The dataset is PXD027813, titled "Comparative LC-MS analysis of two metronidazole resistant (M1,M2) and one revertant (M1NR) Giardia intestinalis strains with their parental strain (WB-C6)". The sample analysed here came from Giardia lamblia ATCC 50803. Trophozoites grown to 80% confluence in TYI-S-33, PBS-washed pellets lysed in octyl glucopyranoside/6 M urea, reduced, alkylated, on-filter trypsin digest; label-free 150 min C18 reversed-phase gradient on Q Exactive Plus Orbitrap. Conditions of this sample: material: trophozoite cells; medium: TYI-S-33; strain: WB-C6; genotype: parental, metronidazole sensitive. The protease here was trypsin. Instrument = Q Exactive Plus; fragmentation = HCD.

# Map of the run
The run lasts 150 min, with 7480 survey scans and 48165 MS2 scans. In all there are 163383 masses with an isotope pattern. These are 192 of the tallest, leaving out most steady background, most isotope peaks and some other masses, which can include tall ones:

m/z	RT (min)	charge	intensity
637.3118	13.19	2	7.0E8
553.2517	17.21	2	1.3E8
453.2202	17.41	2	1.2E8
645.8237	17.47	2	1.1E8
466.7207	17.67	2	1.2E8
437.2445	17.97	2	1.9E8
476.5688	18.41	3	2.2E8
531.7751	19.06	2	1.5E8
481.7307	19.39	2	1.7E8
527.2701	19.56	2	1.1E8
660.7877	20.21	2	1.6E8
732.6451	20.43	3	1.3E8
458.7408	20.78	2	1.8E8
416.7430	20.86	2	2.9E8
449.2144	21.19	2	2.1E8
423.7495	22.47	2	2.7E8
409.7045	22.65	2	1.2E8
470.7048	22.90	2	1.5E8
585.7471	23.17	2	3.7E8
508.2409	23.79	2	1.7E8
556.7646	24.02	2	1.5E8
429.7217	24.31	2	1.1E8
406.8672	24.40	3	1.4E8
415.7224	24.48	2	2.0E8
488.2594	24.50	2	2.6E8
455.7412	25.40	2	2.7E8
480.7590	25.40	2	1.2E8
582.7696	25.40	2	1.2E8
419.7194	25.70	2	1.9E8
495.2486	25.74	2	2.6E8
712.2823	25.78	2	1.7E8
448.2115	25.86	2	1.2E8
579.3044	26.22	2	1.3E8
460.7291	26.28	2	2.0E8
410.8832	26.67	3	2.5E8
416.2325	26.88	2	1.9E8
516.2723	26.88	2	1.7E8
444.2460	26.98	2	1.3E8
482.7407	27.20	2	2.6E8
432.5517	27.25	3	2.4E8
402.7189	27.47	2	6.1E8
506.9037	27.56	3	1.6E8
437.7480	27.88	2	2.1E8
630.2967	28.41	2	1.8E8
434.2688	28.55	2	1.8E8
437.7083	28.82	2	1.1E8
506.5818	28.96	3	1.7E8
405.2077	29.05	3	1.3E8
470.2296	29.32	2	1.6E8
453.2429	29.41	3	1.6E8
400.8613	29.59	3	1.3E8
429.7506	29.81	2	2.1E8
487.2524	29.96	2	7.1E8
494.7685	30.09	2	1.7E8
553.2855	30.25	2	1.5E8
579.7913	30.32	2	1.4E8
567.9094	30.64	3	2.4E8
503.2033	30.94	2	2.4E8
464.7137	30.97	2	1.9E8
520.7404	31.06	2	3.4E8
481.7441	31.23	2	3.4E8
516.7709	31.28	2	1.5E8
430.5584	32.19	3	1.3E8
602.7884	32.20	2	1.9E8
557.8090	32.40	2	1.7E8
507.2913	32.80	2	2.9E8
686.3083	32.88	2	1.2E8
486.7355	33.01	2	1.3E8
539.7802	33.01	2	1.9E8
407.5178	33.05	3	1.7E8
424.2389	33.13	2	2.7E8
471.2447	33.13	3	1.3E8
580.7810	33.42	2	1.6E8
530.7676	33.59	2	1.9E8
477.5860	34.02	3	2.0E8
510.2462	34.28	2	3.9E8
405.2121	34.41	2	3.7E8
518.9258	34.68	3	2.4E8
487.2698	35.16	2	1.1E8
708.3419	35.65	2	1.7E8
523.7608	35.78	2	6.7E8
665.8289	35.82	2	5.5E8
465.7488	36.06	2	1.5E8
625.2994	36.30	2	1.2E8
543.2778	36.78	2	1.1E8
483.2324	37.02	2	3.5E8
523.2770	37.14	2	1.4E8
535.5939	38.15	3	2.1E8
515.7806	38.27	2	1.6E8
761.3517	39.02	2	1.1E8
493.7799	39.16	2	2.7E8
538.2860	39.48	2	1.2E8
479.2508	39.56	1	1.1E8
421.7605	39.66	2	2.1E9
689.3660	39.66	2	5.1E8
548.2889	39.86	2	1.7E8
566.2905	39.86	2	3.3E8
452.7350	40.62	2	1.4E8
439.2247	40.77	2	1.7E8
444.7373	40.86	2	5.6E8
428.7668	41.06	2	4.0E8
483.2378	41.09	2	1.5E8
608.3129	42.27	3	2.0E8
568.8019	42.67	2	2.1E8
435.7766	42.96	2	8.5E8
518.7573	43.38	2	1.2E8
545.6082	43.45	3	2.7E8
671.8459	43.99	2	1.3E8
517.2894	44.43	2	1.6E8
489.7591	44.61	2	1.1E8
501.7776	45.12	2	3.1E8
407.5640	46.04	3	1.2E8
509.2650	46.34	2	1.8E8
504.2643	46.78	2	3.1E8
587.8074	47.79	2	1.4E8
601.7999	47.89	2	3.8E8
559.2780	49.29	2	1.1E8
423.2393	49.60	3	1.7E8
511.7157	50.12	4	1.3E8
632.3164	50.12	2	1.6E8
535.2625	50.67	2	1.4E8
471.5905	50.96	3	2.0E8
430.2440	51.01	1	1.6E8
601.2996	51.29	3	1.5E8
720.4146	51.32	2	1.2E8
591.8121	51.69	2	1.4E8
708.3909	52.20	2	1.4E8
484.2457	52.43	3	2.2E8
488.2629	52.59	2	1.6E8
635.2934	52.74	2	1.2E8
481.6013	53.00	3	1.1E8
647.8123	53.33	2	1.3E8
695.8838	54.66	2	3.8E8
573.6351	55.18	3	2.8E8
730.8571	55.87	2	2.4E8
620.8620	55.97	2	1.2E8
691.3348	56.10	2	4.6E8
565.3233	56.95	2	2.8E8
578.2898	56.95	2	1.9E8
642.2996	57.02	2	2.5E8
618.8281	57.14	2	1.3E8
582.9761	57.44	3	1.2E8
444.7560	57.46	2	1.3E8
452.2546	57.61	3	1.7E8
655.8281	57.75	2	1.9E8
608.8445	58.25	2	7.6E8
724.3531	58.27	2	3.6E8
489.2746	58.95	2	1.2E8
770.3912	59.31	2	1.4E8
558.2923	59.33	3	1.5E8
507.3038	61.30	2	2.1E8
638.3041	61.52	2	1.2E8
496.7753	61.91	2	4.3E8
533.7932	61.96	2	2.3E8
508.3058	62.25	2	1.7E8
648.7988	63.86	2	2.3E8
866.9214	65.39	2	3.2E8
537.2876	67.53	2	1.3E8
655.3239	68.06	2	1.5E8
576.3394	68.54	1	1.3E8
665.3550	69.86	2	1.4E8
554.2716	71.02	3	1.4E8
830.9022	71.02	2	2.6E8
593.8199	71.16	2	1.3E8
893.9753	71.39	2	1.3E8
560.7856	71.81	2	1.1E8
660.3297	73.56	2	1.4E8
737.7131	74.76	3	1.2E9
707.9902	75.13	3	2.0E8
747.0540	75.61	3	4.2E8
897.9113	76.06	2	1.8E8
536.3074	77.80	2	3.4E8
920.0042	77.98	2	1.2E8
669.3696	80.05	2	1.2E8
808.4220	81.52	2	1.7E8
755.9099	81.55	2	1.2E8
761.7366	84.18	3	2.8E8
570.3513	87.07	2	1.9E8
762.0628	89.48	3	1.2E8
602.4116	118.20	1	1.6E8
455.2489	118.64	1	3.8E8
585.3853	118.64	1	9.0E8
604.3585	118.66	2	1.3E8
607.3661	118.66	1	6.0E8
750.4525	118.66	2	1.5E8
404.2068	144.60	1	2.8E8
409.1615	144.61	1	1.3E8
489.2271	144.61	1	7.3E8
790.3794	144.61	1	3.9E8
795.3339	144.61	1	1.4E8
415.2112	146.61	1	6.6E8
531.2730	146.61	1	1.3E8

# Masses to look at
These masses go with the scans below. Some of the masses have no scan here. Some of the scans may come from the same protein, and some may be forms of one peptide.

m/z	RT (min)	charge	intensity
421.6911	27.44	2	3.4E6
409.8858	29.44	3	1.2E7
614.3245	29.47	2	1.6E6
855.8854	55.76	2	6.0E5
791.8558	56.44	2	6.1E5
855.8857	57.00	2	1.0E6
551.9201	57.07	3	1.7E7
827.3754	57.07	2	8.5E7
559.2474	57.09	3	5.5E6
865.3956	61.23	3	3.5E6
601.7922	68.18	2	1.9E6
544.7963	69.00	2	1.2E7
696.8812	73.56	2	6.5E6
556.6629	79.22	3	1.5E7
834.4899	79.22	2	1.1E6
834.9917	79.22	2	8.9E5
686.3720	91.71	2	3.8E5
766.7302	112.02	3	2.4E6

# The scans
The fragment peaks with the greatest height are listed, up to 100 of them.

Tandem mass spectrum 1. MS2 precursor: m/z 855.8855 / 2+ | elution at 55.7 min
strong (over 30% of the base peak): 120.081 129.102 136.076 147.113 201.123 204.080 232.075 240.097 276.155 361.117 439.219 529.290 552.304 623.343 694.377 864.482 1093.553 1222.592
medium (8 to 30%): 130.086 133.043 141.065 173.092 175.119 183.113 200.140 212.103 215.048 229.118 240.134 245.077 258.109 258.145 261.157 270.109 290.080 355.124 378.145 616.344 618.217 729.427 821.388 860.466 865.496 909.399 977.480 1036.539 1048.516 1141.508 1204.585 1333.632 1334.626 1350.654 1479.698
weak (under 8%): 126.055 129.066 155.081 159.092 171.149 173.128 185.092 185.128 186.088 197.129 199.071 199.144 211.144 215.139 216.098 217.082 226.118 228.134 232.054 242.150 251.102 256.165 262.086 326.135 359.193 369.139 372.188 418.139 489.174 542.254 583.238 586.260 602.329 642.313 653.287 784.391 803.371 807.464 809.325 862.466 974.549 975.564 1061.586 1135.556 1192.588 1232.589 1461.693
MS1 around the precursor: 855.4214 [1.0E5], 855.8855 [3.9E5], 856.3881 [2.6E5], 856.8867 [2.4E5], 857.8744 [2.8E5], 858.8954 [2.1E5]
Ranking:
1. AC[Carbamidomethyl]EQEGD[Carbamidomethyl]GIAAIYEK - low
2. AC[Carbamidomethyl]EQEGD[Carbamidomethyl]GLAAIYEK - low
Protein: Arginine deiminase (GL50803_00112103, E2RU36)
Ions assigned, taking the likeliest candidate: 439.219: y3, 232.075: b2, 1093.553: y10, 694.377: y6, 552.304: y4, 1222.592: y11, 147.113: y1, 129.102: y1-H2O, 864.482: y8, 276.155: y2, 623.343: y5, 240.097: internal EQ-H2O, 136.076: Y immonium, 361.117: b3, 204.080: a2, 258.109: internal EQ, 290.080: internal C[Carbamidomethyl]E, 133.043: C(cam) immonium, 130.086: y1-NH3, 1479.698: y13, 258.145: y2-H2O, 1204.585: y11-H2O, 618.217: b5, 1334.626: y12-NH3 isotope, 1333.632: y12-NH3, 1350.654: y12, 1036.539: y9, 489.174: b4, 418.139: internal C[Carbamidomethyl]EQ, 807.464: y7, 256.165: internal IAA, 262.086: internal C[Carbamidomethyl]E-CO, 1461.693: y13-H2O, 185.128: internal IA, 242.150: internal GIA

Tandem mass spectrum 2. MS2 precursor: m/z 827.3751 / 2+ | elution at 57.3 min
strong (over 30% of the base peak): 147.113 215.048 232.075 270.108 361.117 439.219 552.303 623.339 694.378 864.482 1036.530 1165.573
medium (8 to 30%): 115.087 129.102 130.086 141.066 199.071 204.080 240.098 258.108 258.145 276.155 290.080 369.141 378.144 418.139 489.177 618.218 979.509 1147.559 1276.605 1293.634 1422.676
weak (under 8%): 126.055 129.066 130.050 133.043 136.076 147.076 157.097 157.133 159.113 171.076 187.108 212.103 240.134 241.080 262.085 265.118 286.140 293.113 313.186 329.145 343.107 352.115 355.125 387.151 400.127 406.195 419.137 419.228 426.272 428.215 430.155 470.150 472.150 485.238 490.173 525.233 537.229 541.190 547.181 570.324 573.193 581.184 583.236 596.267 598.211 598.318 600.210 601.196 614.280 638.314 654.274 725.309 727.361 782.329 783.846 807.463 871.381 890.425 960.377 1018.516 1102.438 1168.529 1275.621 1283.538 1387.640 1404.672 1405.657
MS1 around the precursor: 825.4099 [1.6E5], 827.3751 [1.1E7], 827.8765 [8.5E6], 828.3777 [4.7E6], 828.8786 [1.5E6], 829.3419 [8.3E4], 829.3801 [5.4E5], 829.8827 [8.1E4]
Ranking:
1. AC[Carbamidomethyl]EQEGDGIAAIYEK - medium
2. AC[Carbamidomethyl]EQEGDGLAAIYEK - very low
Protein: Arginine deiminase (GL50803_00112103, E2RU36)
Ions assigned, taking the likeliest candidate: 232.075: b2, 439.219: y3, 1036.530: y10, 694.378: y6, 1165.573: y11, 864.482: y8, 552.303: y4, 623.339: y5, 361.117: b3, 147.113: y1, 258.145: y2-H2O, 204.080: a2, 240.098: internal EQ-H2O, 1276.605: y12-NH3, 258.108: internal EQ, 276.155: y2, 1422.676: y13, 290.080: internal C[Carbamidomethyl]E, 979.509: y9, 418.139: internal C[Carbamidomethyl]EQ, 1293.634: y12, 489.177: b4, 129.102: y1-H2O, 618.218: b5, 1147.559: y11-H2O, 130.086: y1-NH3, 369.141: internal EQE-H2O, 807.463: y7, 133.043: C(cam) immonium, 293.113: internal YE, 638.314: y12-H2O 2+, 136.076: Y immonium, 387.151: internal EQE, 1404.672: y13-H2O, 547.181: internal C[Carbamidomethyl]EQE, 1405.657: y13-NH3, 1102.438: b11, 265.118: internal YE-CO, 1275.621: y12-H2O, 313.186: internal GIAA, 262.085: internal C[Carbamidomethyl]E-CO, 600.210: b5-H2O, 601.196: b5-NH3, 472.150: b4-NH3, 960.377: b9, 343.107: b3-H2O, 1018.516: y10-H2O, 400.127: internal C[Carbamidomethyl]EQ-H2O, 286.140: internal DGI, 430.155: internal QEGD, 419.228: internal AAIY, 406.195: internal IYE

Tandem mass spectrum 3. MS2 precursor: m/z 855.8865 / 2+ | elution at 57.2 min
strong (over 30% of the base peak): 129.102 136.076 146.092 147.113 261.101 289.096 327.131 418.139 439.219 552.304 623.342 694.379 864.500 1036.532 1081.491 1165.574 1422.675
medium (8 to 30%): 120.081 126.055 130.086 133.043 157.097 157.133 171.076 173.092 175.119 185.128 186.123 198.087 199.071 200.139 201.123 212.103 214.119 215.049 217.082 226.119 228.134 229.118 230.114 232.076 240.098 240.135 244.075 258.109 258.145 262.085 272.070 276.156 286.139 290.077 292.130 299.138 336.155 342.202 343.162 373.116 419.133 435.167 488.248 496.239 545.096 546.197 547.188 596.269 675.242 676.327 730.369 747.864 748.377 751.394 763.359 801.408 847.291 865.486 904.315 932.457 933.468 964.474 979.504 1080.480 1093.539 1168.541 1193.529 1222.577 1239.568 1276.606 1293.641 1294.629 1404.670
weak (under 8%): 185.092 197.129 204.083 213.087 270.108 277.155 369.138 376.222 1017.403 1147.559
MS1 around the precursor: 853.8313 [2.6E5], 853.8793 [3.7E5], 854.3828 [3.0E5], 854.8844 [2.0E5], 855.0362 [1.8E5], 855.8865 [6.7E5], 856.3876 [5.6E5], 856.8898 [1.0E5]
Ranking:
1. [Carbamidomethyl]-AC[Carbamidomethyl]EQEGDGIAAIYEK - low
2. [Carbamidomethyl]-AC[Carbamidomethyl]EQEGDGLAAIYEK - low
Protein: Arginine deiminase (GL50803_00112103, E2RU36)
Ions assigned, taking the likeliest candidate: 439.219: y3, 136.076: Y immonium, 289.096: b2, 1036.532: y10, 129.102: y1-H2O, 147.113: y1, 418.139: b3, 1165.574: y11, 694.379: y6, 552.304: y4, 261.101: a2, 1422.675: y13, 623.342: y5, 133.043: C(cam) immonium, 276.156: y2, 675.242: b5, 546.197: b4, 1276.606: y12-NH3, 258.145: y2-H2O, 258.109: internal EQ, 1293.641: y12, 130.086: y1-NH3, 240.098: internal EQ-H2O, 979.504: y9, 1404.670: y13-H2O, 230.114: internal EQ-CO, 904.315: b8, 157.133: internal IA-CO, 286.139: internal DGI, 343.162: internal GDGI, 185.128: internal IA, 847.291: b7, 1147.559: y11-H2O, 277.155: internal IY, 1017.403: b9

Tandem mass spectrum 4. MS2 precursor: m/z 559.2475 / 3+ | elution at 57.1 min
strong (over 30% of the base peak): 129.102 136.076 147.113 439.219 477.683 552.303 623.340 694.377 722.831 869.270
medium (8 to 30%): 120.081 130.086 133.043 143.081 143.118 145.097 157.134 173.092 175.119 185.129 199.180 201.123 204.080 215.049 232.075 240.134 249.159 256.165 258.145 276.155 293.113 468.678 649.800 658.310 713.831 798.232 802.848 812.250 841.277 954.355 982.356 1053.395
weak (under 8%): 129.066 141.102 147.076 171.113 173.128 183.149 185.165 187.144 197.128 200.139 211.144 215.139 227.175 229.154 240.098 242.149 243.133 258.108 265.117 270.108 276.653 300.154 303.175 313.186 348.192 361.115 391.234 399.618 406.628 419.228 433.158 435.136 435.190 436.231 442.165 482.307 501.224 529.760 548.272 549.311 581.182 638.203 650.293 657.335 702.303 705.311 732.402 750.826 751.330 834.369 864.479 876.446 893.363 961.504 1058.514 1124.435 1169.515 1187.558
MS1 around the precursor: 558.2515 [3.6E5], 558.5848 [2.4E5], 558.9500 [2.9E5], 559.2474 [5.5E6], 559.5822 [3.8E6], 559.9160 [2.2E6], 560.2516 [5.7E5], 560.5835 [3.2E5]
Ranking:
1. AC[Carbamidomethyl]EQEGDGIAAIYEK with a sodium ion in place of a proton (+21.982 Da) (unlocalised) - low
2. AC[Carbamidomethyl]EQEGDGLAAIYEK plus a sodium ion in place of a proton (+21.982 Da), site not determined - low
Protein: Arginine deiminase (GL50803_00112103, E2RU36)
Ions assigned, taking the likeliest candidate: 869.270: b8, 694.377: y6, 439.219: y3, 623.340: y5, 129.102: y1-H2O, 136.076: Y immonium, 147.113: y1, 552.303: y4, 722.831: y13 2+, 276.155: y2, 232.075: b2, 982.356: b9, 258.145: y2-H2O, 130.086: y1-NH3, 954.355: a9, 812.250: b7, 204.080: a2, 293.113: internal YE, 143.118: internal GI-CO, 256.165: internal IAA, 713.831: y13-H2O 2+, 802.848: y14 2+, 157.134: internal IA-CO, 143.081: internal AA, 133.043: C(cam) immonium, 185.129: internal IA, 841.277: a8, 649.800: y12-NH3 2+, 658.310: y12 2+, 1053.395: b10, 1187.558: y11, 240.098: internal EQ-H2O, 171.113: internal GI, 529.760: y10 2+, 265.117: internal YE-CO, 348.192: internal AIY, 864.479: y8, 419.228: internal AAIY, 276.653: y4 2+, 1124.435: b11, 242.149: internal GIA, 258.108: internal EQ, 361.115: b3, 313.186: internal GIAA, 1058.514: y10

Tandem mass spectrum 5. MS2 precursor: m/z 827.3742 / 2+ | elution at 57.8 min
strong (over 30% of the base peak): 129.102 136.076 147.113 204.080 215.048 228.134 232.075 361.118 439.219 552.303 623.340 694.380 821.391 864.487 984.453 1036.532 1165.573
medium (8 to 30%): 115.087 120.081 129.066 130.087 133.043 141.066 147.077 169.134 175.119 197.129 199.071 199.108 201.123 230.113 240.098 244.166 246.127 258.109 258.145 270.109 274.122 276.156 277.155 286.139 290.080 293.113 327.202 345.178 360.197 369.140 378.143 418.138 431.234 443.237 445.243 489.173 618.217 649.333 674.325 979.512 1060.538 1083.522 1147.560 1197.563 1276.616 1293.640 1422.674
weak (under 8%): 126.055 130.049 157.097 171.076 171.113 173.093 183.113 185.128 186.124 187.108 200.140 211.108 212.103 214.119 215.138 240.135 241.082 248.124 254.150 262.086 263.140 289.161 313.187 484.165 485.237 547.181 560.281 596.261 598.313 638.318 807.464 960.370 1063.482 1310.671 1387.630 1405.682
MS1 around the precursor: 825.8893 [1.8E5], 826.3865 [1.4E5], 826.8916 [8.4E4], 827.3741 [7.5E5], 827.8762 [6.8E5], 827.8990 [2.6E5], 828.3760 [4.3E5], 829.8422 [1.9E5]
Ranking:
1. AC[Carbamidomethyl]EQEGDGIAAIYEK - medium
2. AC[Carbamidomethyl]EQEGDGLAAIYEK - very low
Protein: Arginine deiminase (GL50803_00112103, E2RU36)
Ions assigned, taking the likeliest candidate: 439.219: y3, 232.075: b2, 1036.532: y10, 694.380: y6, 1165.573: y11, 864.487: y8, 552.303: y4, 136.076: Y immonium, 147.113: y1, 129.102: y1-H2O, 623.340: y5, 361.118: b3, 204.080: a2, 240.098: internal EQ-H2O, 258.109: internal EQ, 1422.674: y13, 276.156: y2, 1276.616: y12-NH3, 258.145: y2-H2O, 133.043: C(cam) immonium, 979.512: y9, 418.138: internal C[Carbamidomethyl]EQ, 489.173: b4, 1147.560: y11-H2O, 130.087: y1-NH3, 290.080: internal C[Carbamidomethyl]E, 1293.640: y12, 230.113: internal EQ-CO, 618.217: b5, 277.155: internal IY, 293.113: internal YE, 286.139: internal DGI, 807.464: y7, 185.128: internal IA, 313.187: internal GIAA, 638.318: y12-H2O 2+, 262.086: internal C[Carbamidomethyl]E-CO, 960.370: b9, 547.181: internal C[Carbamidomethyl]EQE, 171.113: internal GI

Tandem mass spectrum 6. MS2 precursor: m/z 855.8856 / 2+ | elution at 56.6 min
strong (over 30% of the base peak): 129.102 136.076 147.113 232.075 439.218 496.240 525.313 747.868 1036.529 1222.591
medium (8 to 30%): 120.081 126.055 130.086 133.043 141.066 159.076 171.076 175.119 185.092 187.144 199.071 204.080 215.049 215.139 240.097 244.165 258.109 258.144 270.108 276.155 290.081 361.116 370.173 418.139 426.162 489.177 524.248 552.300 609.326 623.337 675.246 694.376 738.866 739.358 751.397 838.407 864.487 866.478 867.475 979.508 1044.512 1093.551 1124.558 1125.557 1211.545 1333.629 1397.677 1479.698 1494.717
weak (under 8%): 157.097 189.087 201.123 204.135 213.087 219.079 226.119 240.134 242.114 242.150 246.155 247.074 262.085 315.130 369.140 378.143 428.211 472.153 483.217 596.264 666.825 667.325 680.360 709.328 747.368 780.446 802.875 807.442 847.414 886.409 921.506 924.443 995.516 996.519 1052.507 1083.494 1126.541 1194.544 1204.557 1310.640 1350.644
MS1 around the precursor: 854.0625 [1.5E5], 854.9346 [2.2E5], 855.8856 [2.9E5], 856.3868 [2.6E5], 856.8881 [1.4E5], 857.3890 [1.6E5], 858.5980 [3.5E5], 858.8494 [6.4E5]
Ranking:
1. AC[Carbamidomethyl]EQE[Carbamidomethyl]GDGIAAIYEK - medium
Protein: Arginine deiminase (GL50803_00112103, E2RU36), if the peptide is right
Ions assigned: 232.075: b2, 1036.529: y10, 439.218: y3, 129.102: y1-H2O, 147.113: y1, 136.076: Y immonium, 1222.591: y11, 694.376: y6, 361.116: b3, 204.080: a2, 864.487: y8, 552.300: y4, 623.337: y5, 489.177: b4, 418.139: internal C[Carbamidomethyl]EQ, 130.086: y1-NH3, 133.043: C(cam) immonium, 276.155: y2, 1479.698: y13, 979.508: y9, 675.246: b5, 258.144: y2-H2O, 1333.629: y12-NH3, 1350.644: y12, 667.325: y12-NH3 2+, 666.825: y12-H2O 2+, 242.150: internal GIA, 472.153: b4-NH3

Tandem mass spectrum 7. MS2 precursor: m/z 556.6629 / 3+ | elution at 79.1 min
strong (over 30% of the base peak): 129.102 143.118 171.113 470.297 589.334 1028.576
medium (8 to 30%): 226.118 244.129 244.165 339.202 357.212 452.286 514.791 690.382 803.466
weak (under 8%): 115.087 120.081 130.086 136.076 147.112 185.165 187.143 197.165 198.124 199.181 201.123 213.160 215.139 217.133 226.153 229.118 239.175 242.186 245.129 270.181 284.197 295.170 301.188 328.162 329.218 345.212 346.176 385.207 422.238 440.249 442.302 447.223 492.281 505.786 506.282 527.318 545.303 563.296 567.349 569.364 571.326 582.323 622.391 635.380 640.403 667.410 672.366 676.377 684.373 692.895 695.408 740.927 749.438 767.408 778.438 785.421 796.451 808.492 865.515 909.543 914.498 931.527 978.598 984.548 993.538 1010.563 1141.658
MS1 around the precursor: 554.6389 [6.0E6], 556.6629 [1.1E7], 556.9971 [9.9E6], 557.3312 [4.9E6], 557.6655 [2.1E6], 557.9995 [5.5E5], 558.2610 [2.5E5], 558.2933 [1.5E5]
Ranking:
1. AVLDKIPQLTPFTPK - high
Protein: Arginine deiminase (GL50803_00112103, E2RU36)
Ions assigned: 143.118: a2, 1028.576: y9, 470.297: internal LDKI, 171.113: b2, 129.102: y1-H2O, 589.334: y5, 357.212: internal LDK, 244.165: y2, 339.202: internal IPQ, 452.286: internal IPQL, 226.118: internal PQ, 244.129: internal DK, 690.382: y6, 514.791: y9 2+, 803.466: y7, 295.170: y5 2+, 345.212: y3, 640.403: b6, 1010.563: y9-H2O, 346.176: internal TPF, 865.515: b8, 1141.658: y10, 440.249: internal PQLT, 749.438: y13 2+, 147.112: y1, 245.129: internal PF, 120.081: F immonium, 226.153: y2-H2O, 185.165: internal VL-CO, 931.527: y8, 506.282: y9-NH3 2+, 284.197: b3, 692.895: y12 2+, 622.391: b6-H2O, 527.318: b5, 447.223: internal TPFT, 492.281: y4, 914.498: y8-NH3, 130.086: y1-NH3, 229.118: internal LD, 684.373: internal PQLTPF, 672.366: y6-H2O, 242.186: internal KI, 505.786: y9-H2O 2+, 201.123: internal LD-CO, 198.124: internal PQ-CO, 978.598: b9, 740.927: y13-NH3 2+, 213.160: internal VL, 635.380: y11 2+, 187.143: internal LT-CO, 215.139: internal LT, 217.133: internal PF-CO

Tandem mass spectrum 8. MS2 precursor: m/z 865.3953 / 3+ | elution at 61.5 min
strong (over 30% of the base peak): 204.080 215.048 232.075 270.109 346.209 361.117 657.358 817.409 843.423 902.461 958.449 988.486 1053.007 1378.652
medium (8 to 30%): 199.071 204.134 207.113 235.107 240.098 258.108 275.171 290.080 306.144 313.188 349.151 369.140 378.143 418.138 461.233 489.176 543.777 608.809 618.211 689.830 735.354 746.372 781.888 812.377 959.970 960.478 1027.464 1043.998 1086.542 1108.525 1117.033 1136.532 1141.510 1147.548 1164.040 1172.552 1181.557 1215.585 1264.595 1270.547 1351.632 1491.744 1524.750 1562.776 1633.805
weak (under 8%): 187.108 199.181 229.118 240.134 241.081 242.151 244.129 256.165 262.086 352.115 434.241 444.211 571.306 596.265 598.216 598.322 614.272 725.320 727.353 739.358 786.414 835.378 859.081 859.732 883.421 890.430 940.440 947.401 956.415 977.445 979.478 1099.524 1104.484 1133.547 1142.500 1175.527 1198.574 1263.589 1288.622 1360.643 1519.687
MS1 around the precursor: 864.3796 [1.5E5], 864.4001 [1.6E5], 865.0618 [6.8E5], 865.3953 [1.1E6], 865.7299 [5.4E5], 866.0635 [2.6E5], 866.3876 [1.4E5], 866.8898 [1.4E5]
Ranking:
1. AC[Carbamidomethyl]EQEGDGIAAIYEKN[Deamidated]GEPVDAAGK as its M+1 isotope - fairly high
Protein: Arginine deiminase (GL50803_00112103, E2RU36)
Ions assigned: 232.075: b2, 988.486: y20 2+, 958.449: y10, 843.423: y9, 657.358: y7, 1053.007: y21 2+, 1378.652: y13, 902.461: y18 2+, 346.209: y4, 361.117: b3, 817.409: y16 2+, 204.080: a2, 1108.525: y22-NH3 2+, 204.134: y2, 689.830: y13 2+, 1181.557: y23 2+, 1086.542: y11, 240.098: internal EQ-H2O, 275.171: y3, 1215.585: y12, 258.108: internal EQ, 461.233: y5, 489.176: b4, 1172.552: y23-H2O 2+, 960.478: y19 2+ isotope, 290.080: internal C[Carbamidomethyl]E, 781.888: y15 2+, 1633.805: y16, 1117.033: y22 2+, 1043.998: y21-H2O 2+, 746.372: y14 2+, 1562.776: y15, 1491.744: y14, 418.138: internal C[Carbamidomethyl]EQ, 959.970: y19 2+, 313.188: internal GIAA, 543.777: y11 2+, 940.440: y10-H2O, 187.108: y2-NH3, 244.129: internal KN[Deamidated], 444.211: y5-NH3, 1360.643: y13-H2O, 979.478: y20-H2O 2+, 262.086: internal C[Carbamidomethyl]E-CO, 242.151: internal GIA, 256.165: internal IAA

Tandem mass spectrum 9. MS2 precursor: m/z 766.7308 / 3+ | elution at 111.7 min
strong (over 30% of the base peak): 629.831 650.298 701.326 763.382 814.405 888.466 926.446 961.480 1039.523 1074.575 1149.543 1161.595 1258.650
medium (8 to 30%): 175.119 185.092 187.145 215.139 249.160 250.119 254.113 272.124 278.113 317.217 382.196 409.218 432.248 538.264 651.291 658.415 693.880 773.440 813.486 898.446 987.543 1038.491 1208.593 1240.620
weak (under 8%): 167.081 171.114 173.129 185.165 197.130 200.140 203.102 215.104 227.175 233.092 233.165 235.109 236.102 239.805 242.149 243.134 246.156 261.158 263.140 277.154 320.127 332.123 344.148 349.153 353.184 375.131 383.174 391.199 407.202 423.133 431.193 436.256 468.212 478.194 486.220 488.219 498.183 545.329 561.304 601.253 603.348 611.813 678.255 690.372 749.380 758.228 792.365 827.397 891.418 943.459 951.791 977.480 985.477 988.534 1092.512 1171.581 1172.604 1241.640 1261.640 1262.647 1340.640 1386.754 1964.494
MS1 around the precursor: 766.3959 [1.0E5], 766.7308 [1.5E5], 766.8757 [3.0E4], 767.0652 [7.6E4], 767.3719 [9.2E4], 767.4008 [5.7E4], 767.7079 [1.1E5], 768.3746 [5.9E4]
Ranking:
1. KFDC[Carbamidomethyl]VIYIPSSVDDLIDGLK as its M+1 isotope - high
Protein: Arginine deiminase (GL50803_00112103, E2RU36)
Ions assigned: 926.446: b7, 1258.650: y12, 763.382: b6, 1039.523: b8, 629.831: y12 2+, 888.466: y8, 1161.595: y11, 650.298: b5, 1074.575: y10, 773.440: y7, 987.543: y9, 185.092: internal PS, 317.217: y3, 432.248: y4, 658.415: y6, 254.113: internal PSS-H2O, 249.160: internal IY-CO, 272.124: internal PSS, 898.446: a7, 1240.620: y12-H2O, 382.196: b6 2+, 423.133: internal FDC[Carbamidomethyl], 488.219: internal DC[Carbamidomethyl]VI, 545.329: y5, 171.114: internal GL, 391.199: b3, 277.154: internal IY, 486.220: internal PSSVD, 215.104: internal VD, 1241.640: y12-NH3, 375.131: internal DC[Carbamidomethyl]V, 167.081: internal PS-H2O, 227.175: internal LI, 344.148: internal DDL

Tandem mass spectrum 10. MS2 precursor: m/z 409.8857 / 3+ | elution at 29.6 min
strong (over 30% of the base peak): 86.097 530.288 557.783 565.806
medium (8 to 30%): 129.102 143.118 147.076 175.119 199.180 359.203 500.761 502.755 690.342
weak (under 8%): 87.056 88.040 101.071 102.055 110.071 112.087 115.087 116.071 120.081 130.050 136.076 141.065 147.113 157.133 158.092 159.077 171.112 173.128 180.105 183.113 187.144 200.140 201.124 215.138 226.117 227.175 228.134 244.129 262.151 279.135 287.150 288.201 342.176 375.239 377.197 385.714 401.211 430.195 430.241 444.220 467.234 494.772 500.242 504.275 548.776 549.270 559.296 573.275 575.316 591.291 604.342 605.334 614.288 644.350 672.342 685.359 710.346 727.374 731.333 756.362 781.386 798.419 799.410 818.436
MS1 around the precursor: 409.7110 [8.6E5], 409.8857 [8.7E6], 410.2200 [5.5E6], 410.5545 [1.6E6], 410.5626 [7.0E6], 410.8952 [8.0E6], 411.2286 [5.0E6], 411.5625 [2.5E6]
Ranking:
1. INLRDDAAPSR - high
Protein: Arginine deiminase (GL50803_00112103, E2RU36)
Ions assigned: 86.097: L/I immonium, 557.783: y10 2+, 359.203: y3, 500.761: y9 2+, 175.119: y1, 180.105: y3 2+, 262.151: y2, 549.270: y10-NH3 2+, 727.374: b6, 200.140: a2, 342.176: y3-NH3, 430.241: y4, 228.134: b2, 88.040: D immonium, 444.220: y8 2+, 548.776: y10-H2O 2+, 112.087: R-NH3 immonium, 710.346: b6-NH3, 158.092: y1-NH3, 781.386: b7-NH3, 731.333: y7, 87.056: N immonium

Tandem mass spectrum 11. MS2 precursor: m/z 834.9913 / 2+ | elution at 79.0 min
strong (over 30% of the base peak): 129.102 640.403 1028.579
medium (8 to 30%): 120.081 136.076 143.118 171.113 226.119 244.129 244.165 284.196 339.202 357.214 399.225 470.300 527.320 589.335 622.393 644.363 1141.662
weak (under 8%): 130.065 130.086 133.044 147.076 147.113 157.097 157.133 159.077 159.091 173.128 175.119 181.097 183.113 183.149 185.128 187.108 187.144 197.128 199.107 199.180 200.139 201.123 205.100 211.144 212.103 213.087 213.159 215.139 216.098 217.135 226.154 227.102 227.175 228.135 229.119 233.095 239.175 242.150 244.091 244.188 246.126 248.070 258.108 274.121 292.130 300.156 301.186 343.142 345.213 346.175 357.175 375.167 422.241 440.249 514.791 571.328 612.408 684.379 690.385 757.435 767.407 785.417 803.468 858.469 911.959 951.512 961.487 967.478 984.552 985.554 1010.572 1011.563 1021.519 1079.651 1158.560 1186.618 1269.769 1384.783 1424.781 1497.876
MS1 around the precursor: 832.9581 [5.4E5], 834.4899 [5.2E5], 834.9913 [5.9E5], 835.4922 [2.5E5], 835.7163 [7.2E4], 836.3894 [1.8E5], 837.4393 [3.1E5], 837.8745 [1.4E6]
Ranking:
1. AVLDKIPQLTPFTPK as its M+1 isotope - high
Protein: Arginine deiminase (GL50803_00112103, E2RU36)
Ions assigned: 1028.579: y9, 640.403: b6, 129.102: y1-H2O, 589.335: y5, 171.113: b2, 244.165: y2, 244.129: internal DK, 357.214: internal LDK, 527.320: b5, 399.225: b4, 143.118: a2, 1141.662: y10, 120.081: F immonium, 622.393: b6-H2O, 339.202: internal IPQ, 226.119: internal PQ, 470.300: internal LDKI, 284.196: b3, 147.113: y1, 690.385: y6, 1010.572: y9-H2O, 229.119: internal LD, 612.408: a6, 201.123: internal LD-CO, 1079.651: b10, 345.213: y3, 803.468: y7, 130.086: y1-NH3, 440.249: internal PQLT, 1384.783: y12, 346.175: internal TPF, 215.139: internal LT, 226.154: y2-H2O, 183.149: internal IP-CO, 197.128: internal LT-H2O, 213.159: internal VL, 211.144: internal IP, 684.379: y12-NH3 2+, 514.791: y9 2+, 1497.876: y13, 181.097: internal TP-H2O, 199.107: internal TP, 571.328: y10 2+, 242.150: internal QL, 1269.769: y11, 187.144: internal LT-CO

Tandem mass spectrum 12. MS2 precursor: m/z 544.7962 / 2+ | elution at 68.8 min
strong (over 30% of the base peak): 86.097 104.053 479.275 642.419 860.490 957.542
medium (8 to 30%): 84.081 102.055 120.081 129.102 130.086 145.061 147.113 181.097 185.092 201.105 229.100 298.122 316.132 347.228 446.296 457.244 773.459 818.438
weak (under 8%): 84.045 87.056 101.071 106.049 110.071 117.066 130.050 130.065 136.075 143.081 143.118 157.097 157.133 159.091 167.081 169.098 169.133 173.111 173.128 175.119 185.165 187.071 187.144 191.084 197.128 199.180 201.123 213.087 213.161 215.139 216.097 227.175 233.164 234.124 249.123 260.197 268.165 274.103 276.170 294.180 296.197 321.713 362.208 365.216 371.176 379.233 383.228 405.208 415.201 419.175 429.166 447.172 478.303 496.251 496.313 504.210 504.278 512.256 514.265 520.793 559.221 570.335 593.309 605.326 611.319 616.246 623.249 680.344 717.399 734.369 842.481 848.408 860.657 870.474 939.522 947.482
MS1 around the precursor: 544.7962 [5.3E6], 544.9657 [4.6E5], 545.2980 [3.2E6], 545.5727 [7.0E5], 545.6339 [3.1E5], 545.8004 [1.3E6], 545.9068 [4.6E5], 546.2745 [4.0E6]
Ranking:
1. MPSMPVVSLK - high
Protein: Arginine deiminase (GL50803_00112103, E2RU36)
Ions assigned: 104.053: M immonium, 642.419: y6, 479.275: y9 2+, 86.097: L/I immonium, 860.490: y8, 957.542: y9, 316.132: b3, 147.113: y1, 185.092: internal PS, 298.122: b3-H2O, 129.102: y1-H2O, 773.459: y7, 201.105: a2, 347.228: y3, 229.100: b2, 130.086: y1-NH3, 84.081: K-NH3 immonium, 446.296: y4, 197.128: internal PV, 157.097: internal PS-CO, 296.197: internal PVV, 167.081: internal PS-H2O, 321.713: y6 2+, 383.228: internal PVVS, 201.123: internal SL, 260.197: y2, 173.128: internal SL-CO, 169.133: internal PV-CO, 512.256: internal PSMPV, 447.172: b4, 611.319: internal PSMPVV, 496.313: internal PVVSL, 429.166: b4-H2O, 419.175: a4, 842.481: y8-H2O, 415.201: internal SMPV
Probable second peptide in the scan: LTAVSLVTNETVTER/3 at m/z 544.97, with 175.119: y1, 215.139: b2, 405.208: y3, 504.278: y4, 605.326: y5, 734.369: y6, 848.408: y7

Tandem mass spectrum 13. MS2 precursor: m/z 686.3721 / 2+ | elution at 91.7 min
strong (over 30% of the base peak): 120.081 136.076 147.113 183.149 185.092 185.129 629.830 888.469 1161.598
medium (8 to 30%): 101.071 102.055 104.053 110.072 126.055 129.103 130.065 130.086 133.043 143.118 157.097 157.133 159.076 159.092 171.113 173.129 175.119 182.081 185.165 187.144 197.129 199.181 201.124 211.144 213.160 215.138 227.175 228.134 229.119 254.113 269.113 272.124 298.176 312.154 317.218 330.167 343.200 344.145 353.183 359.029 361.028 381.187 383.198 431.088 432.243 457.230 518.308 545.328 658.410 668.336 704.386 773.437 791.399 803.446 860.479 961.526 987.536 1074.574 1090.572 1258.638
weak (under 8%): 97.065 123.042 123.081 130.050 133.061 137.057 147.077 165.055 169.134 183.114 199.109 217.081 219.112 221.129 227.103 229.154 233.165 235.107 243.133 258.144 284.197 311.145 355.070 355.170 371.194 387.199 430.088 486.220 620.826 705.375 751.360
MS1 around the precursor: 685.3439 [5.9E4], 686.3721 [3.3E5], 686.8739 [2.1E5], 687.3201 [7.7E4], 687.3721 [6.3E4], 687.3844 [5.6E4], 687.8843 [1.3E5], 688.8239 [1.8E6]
Ranking:
1. IPSSVDDLIDGLK - high
Protein: Arginine deiminase (GL50803_00112103, E2RU36)
Ions assigned: 629.830: y12 2+, 1161.598: y11, 888.469: y8, 183.149: a2, 147.113: y1, 129.103: y1-H2O, 317.218: y3, 1074.574: y10, 344.145: internal DDL, 211.144: b2, 457.230: internal DDLI, 130.086: y1-NH3, 254.113: internal PSS-H2O, 658.410: y6, 773.437: y7, 432.243: y4, 987.536: y9, 272.124: internal PSS, 545.328: y5, 298.176: b3, 486.220: internal PSSVD, 371.194: internal PSSV, 620.826: y12-H2O 2+

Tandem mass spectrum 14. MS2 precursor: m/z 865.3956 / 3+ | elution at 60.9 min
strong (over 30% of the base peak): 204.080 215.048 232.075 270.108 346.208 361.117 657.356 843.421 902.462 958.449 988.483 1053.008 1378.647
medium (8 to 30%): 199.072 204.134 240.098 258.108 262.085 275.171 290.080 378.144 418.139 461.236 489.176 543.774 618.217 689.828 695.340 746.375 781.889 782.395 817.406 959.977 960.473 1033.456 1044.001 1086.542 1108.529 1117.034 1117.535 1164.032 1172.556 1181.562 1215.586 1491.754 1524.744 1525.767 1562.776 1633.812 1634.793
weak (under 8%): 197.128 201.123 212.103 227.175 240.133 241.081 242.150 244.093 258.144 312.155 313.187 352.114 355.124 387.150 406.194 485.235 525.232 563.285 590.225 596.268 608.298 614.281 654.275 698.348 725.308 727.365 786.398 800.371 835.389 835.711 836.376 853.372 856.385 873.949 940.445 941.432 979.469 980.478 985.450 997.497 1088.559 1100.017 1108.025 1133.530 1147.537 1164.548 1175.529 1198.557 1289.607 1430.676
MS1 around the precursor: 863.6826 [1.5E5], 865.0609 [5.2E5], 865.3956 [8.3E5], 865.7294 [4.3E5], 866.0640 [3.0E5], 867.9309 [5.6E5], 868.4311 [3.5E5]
Ranking:
1. AC[Carbamidomethyl]EQEGDGIAAIYEKN[Deamidated]GEPVDAAGK as its M+1 isotope - fairly high
Protein: Arginine deiminase (GL50803_00112103, E2RU36)
Ions assigned: 232.075: b2, 988.483: y20 2+, 958.449: y10, 843.421: y9, 657.356: y7, 1378.647: y13, 1053.008: y21 2+, 346.208: y4, 902.462: y18 2+, 361.117: b3, 204.080: a2, 817.406: y16 2+, 204.134: y2, 1181.562: y23 2+, 1086.542: y11, 1108.529: y22-NH3 2+, 258.108: internal EQ, 689.828: y13 2+, 275.171: y3, 240.098: internal EQ-H2O, 1172.556: y23-H2O 2+, 1117.535: y22 2+ isotope, 290.080: internal C[Carbamidomethyl]E, 1215.586: y12, 960.473: y19 2+ isotope, 489.176: b4, 1562.776: y15, 461.236: y5, 418.139: internal C[Carbamidomethyl]EQ, 1633.812: y16, 782.395: y15 2+ isotope, 618.217: b5, 959.977: y19 2+, 746.375: y14 2+, 781.889: y15 2+, 1117.034: y22 2+, 1044.001: y21-H2O 2+, 543.774: y11 2+, 262.085: internal C[Carbamidomethyl]E-CO, 1108.025: y22-H2O 2+, 242.150: internal GIA, 873.949: y17 2+, 608.298: y12 2+, 940.445: y10-H2O, 313.187: internal GIAA, 312.155: internal PVD, 387.150: internal EQE, 979.469: y20-H2O 2+, 258.144: y3-NH3, 786.398: y8, 197.128: internal PV, 590.225: a5, 406.194: internal IYE, 1198.557: y12-NH3

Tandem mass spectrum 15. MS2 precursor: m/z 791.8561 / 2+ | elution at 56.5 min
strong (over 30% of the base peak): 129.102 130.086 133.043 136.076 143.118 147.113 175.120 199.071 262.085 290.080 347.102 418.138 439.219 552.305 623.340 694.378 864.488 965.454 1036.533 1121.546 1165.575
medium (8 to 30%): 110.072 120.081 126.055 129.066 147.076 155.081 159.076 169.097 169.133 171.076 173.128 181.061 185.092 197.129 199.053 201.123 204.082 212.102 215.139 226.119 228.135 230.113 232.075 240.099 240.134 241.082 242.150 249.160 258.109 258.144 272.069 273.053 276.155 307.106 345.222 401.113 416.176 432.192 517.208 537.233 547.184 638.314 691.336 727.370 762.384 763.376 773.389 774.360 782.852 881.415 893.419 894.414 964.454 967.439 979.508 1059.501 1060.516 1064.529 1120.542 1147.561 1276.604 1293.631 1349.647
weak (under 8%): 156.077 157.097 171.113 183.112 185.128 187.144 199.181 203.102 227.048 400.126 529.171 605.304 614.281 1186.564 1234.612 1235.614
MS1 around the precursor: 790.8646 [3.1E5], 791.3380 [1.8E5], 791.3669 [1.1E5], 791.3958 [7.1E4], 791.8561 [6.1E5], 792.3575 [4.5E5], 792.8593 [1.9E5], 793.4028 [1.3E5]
Ranking:
1. C[Carbamidomethyl]EQEGDGIAAIYEK - low
2. C[Carbamidomethyl]EQEGDGLAAIYEK - low
Protein: Arginine deiminase (GL50803_00112103, E2RU36)
Ions assigned, taking the likeliest candidate: 439.219: y3, 290.080: b2, 262.085: a2, 1036.533: y10, 418.138: b3, 136.076: Y immonium, 147.113: y1, 133.043: a1, 694.378: y6, 129.102: y1-H2O, 864.488: y8, 1165.575: y11, 552.305: y4, 623.340: y5, 143.118: internal GI-CO, 130.086: y1-NH3, 276.155: y2, 258.109: internal EQ, 1276.604: y12-NH3, 638.314: y12-H2O 2+, 1293.631: y12, 258.144: y2-H2O, 240.099: internal EQ-H2O, 272.069: b2-H2O, 547.184: b4, 979.508: y9, 401.113: b3-NH3, 230.113: internal EQ-CO, 1147.561: y11-H2O, 242.150: internal GIA, 782.852: precursor-H2O 2+, 529.171: b4-H2O, 185.128: internal IA, 400.126: b3-H2O, 171.113: internal GI

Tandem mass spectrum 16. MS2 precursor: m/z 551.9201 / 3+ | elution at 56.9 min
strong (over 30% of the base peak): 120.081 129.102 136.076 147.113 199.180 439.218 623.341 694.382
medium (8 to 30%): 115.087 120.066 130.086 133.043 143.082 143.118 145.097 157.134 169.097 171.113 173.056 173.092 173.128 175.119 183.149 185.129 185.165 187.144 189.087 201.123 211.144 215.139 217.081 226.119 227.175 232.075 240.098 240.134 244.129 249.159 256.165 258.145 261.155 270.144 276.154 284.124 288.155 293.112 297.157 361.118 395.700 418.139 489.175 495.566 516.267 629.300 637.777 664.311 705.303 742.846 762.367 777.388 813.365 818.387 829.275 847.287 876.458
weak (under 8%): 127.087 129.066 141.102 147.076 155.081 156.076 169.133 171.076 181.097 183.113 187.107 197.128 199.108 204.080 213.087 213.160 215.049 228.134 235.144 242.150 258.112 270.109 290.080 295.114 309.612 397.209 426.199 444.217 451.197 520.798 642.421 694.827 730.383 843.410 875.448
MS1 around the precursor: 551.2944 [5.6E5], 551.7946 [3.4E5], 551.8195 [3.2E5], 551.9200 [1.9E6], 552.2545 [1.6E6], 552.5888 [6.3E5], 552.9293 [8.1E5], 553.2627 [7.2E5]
Ranking:
1. AC[Carbamidomethyl]EQEGDGIAAIYEK - medium
2. AC[Carbamidomethyl]EQEGDGLAAIYEK - very low
Protein: Arginine deiminase (GL50803_00112103, E2RU36)
Ions assigned, taking the likeliest candidate: 694.382: y6, 439.218: y3, 136.076: Y immonium, 129.102: y1-H2O, 147.113: y1, 623.341: y5, 258.145: y2-H2O, 232.075: b2, 847.287: b8, 130.086: y1-NH3, 256.165: internal IAA, 276.154: y2, 489.175: b4, 418.139: internal C[Carbamidomethyl]EQ, 133.043: C(cam) immonium, 829.275: b8-H2O, 361.118: b3, 242.150: internal GIA, 204.080: a2

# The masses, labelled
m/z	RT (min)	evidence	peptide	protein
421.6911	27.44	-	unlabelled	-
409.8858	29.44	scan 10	INLRDDAAPSR	Arginine deiminase (E2RU36)
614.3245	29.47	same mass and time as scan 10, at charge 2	INLRDDAAPSR	Arginine deiminase (E2RU36)
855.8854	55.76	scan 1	AC[Carbamidomethyl]EQEGD[Carbamidomethyl]GIAAIYEK (I or L uncertain)	Arginine deiminase (E2RU36)
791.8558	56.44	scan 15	C[Carbamidomethyl]EQEGDGIAAIYEK (I or L uncertain)	Arginine deiminase (E2RU36)
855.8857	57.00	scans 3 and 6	AC[Carbamidomethyl]EQE[Carbamidomethyl]GDGIAAIYEK (uncertain)	Arginine deiminase (E2RU36), if the peptide is right
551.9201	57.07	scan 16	AC[Carbamidomethyl]EQEGDGIAAIYEK (I or L uncertain)	Arginine deiminase (E2RU36)
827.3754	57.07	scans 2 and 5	AC[Carbamidomethyl]EQEGDGIAAIYEK (I or L uncertain)	Arginine deiminase (E2RU36)
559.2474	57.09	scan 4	AC[Carbamidomethyl]EQEGDGIAAIYEK with a sodium ion in place of a proton (+21.982 Da); the site is not settled (I or L uncertain)	Arginine deiminase (E2RU36)
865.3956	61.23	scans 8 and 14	AC[Carbamidomethyl]EQEGDGIAAIYEKN[Deamidated]GEPVDAAGK as its M+1 isotope	Arginine deiminase (E2RU36)
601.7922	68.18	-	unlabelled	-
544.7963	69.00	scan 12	MPSMPVVSLK	Arginine deiminase (E2RU36)
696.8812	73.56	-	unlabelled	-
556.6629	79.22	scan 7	AVLDKIPQLTPFTPK	Arginine deiminase (E2RU36)
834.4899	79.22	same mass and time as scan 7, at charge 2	AVLDKIPQLTPFTPK	Arginine deiminase (E2RU36)
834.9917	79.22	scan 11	AVLDKIPQLTPFTPK as its M+1 isotope	Arginine deiminase (E2RU36)
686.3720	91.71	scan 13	IPSSVDDLIDGLK	Arginine deiminase (E2RU36)
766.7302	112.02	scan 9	KFDC[Carbamidomethyl]VIYIPSSVDDLIDGLK as its M+1 isotope	Arginine deiminase (E2RU36)

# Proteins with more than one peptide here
- Scans 1, 2, 3, 4, 5, 7, 8, 9, 10, 11, 12, 13, 14, 15 and 16: 8 peptides of Arginine deiminase (GL50803_00112103, E2RU36). These scans cover residues 441-496, 522-531 and 541-555 of its 580 residues. Scan 6 may belong here too.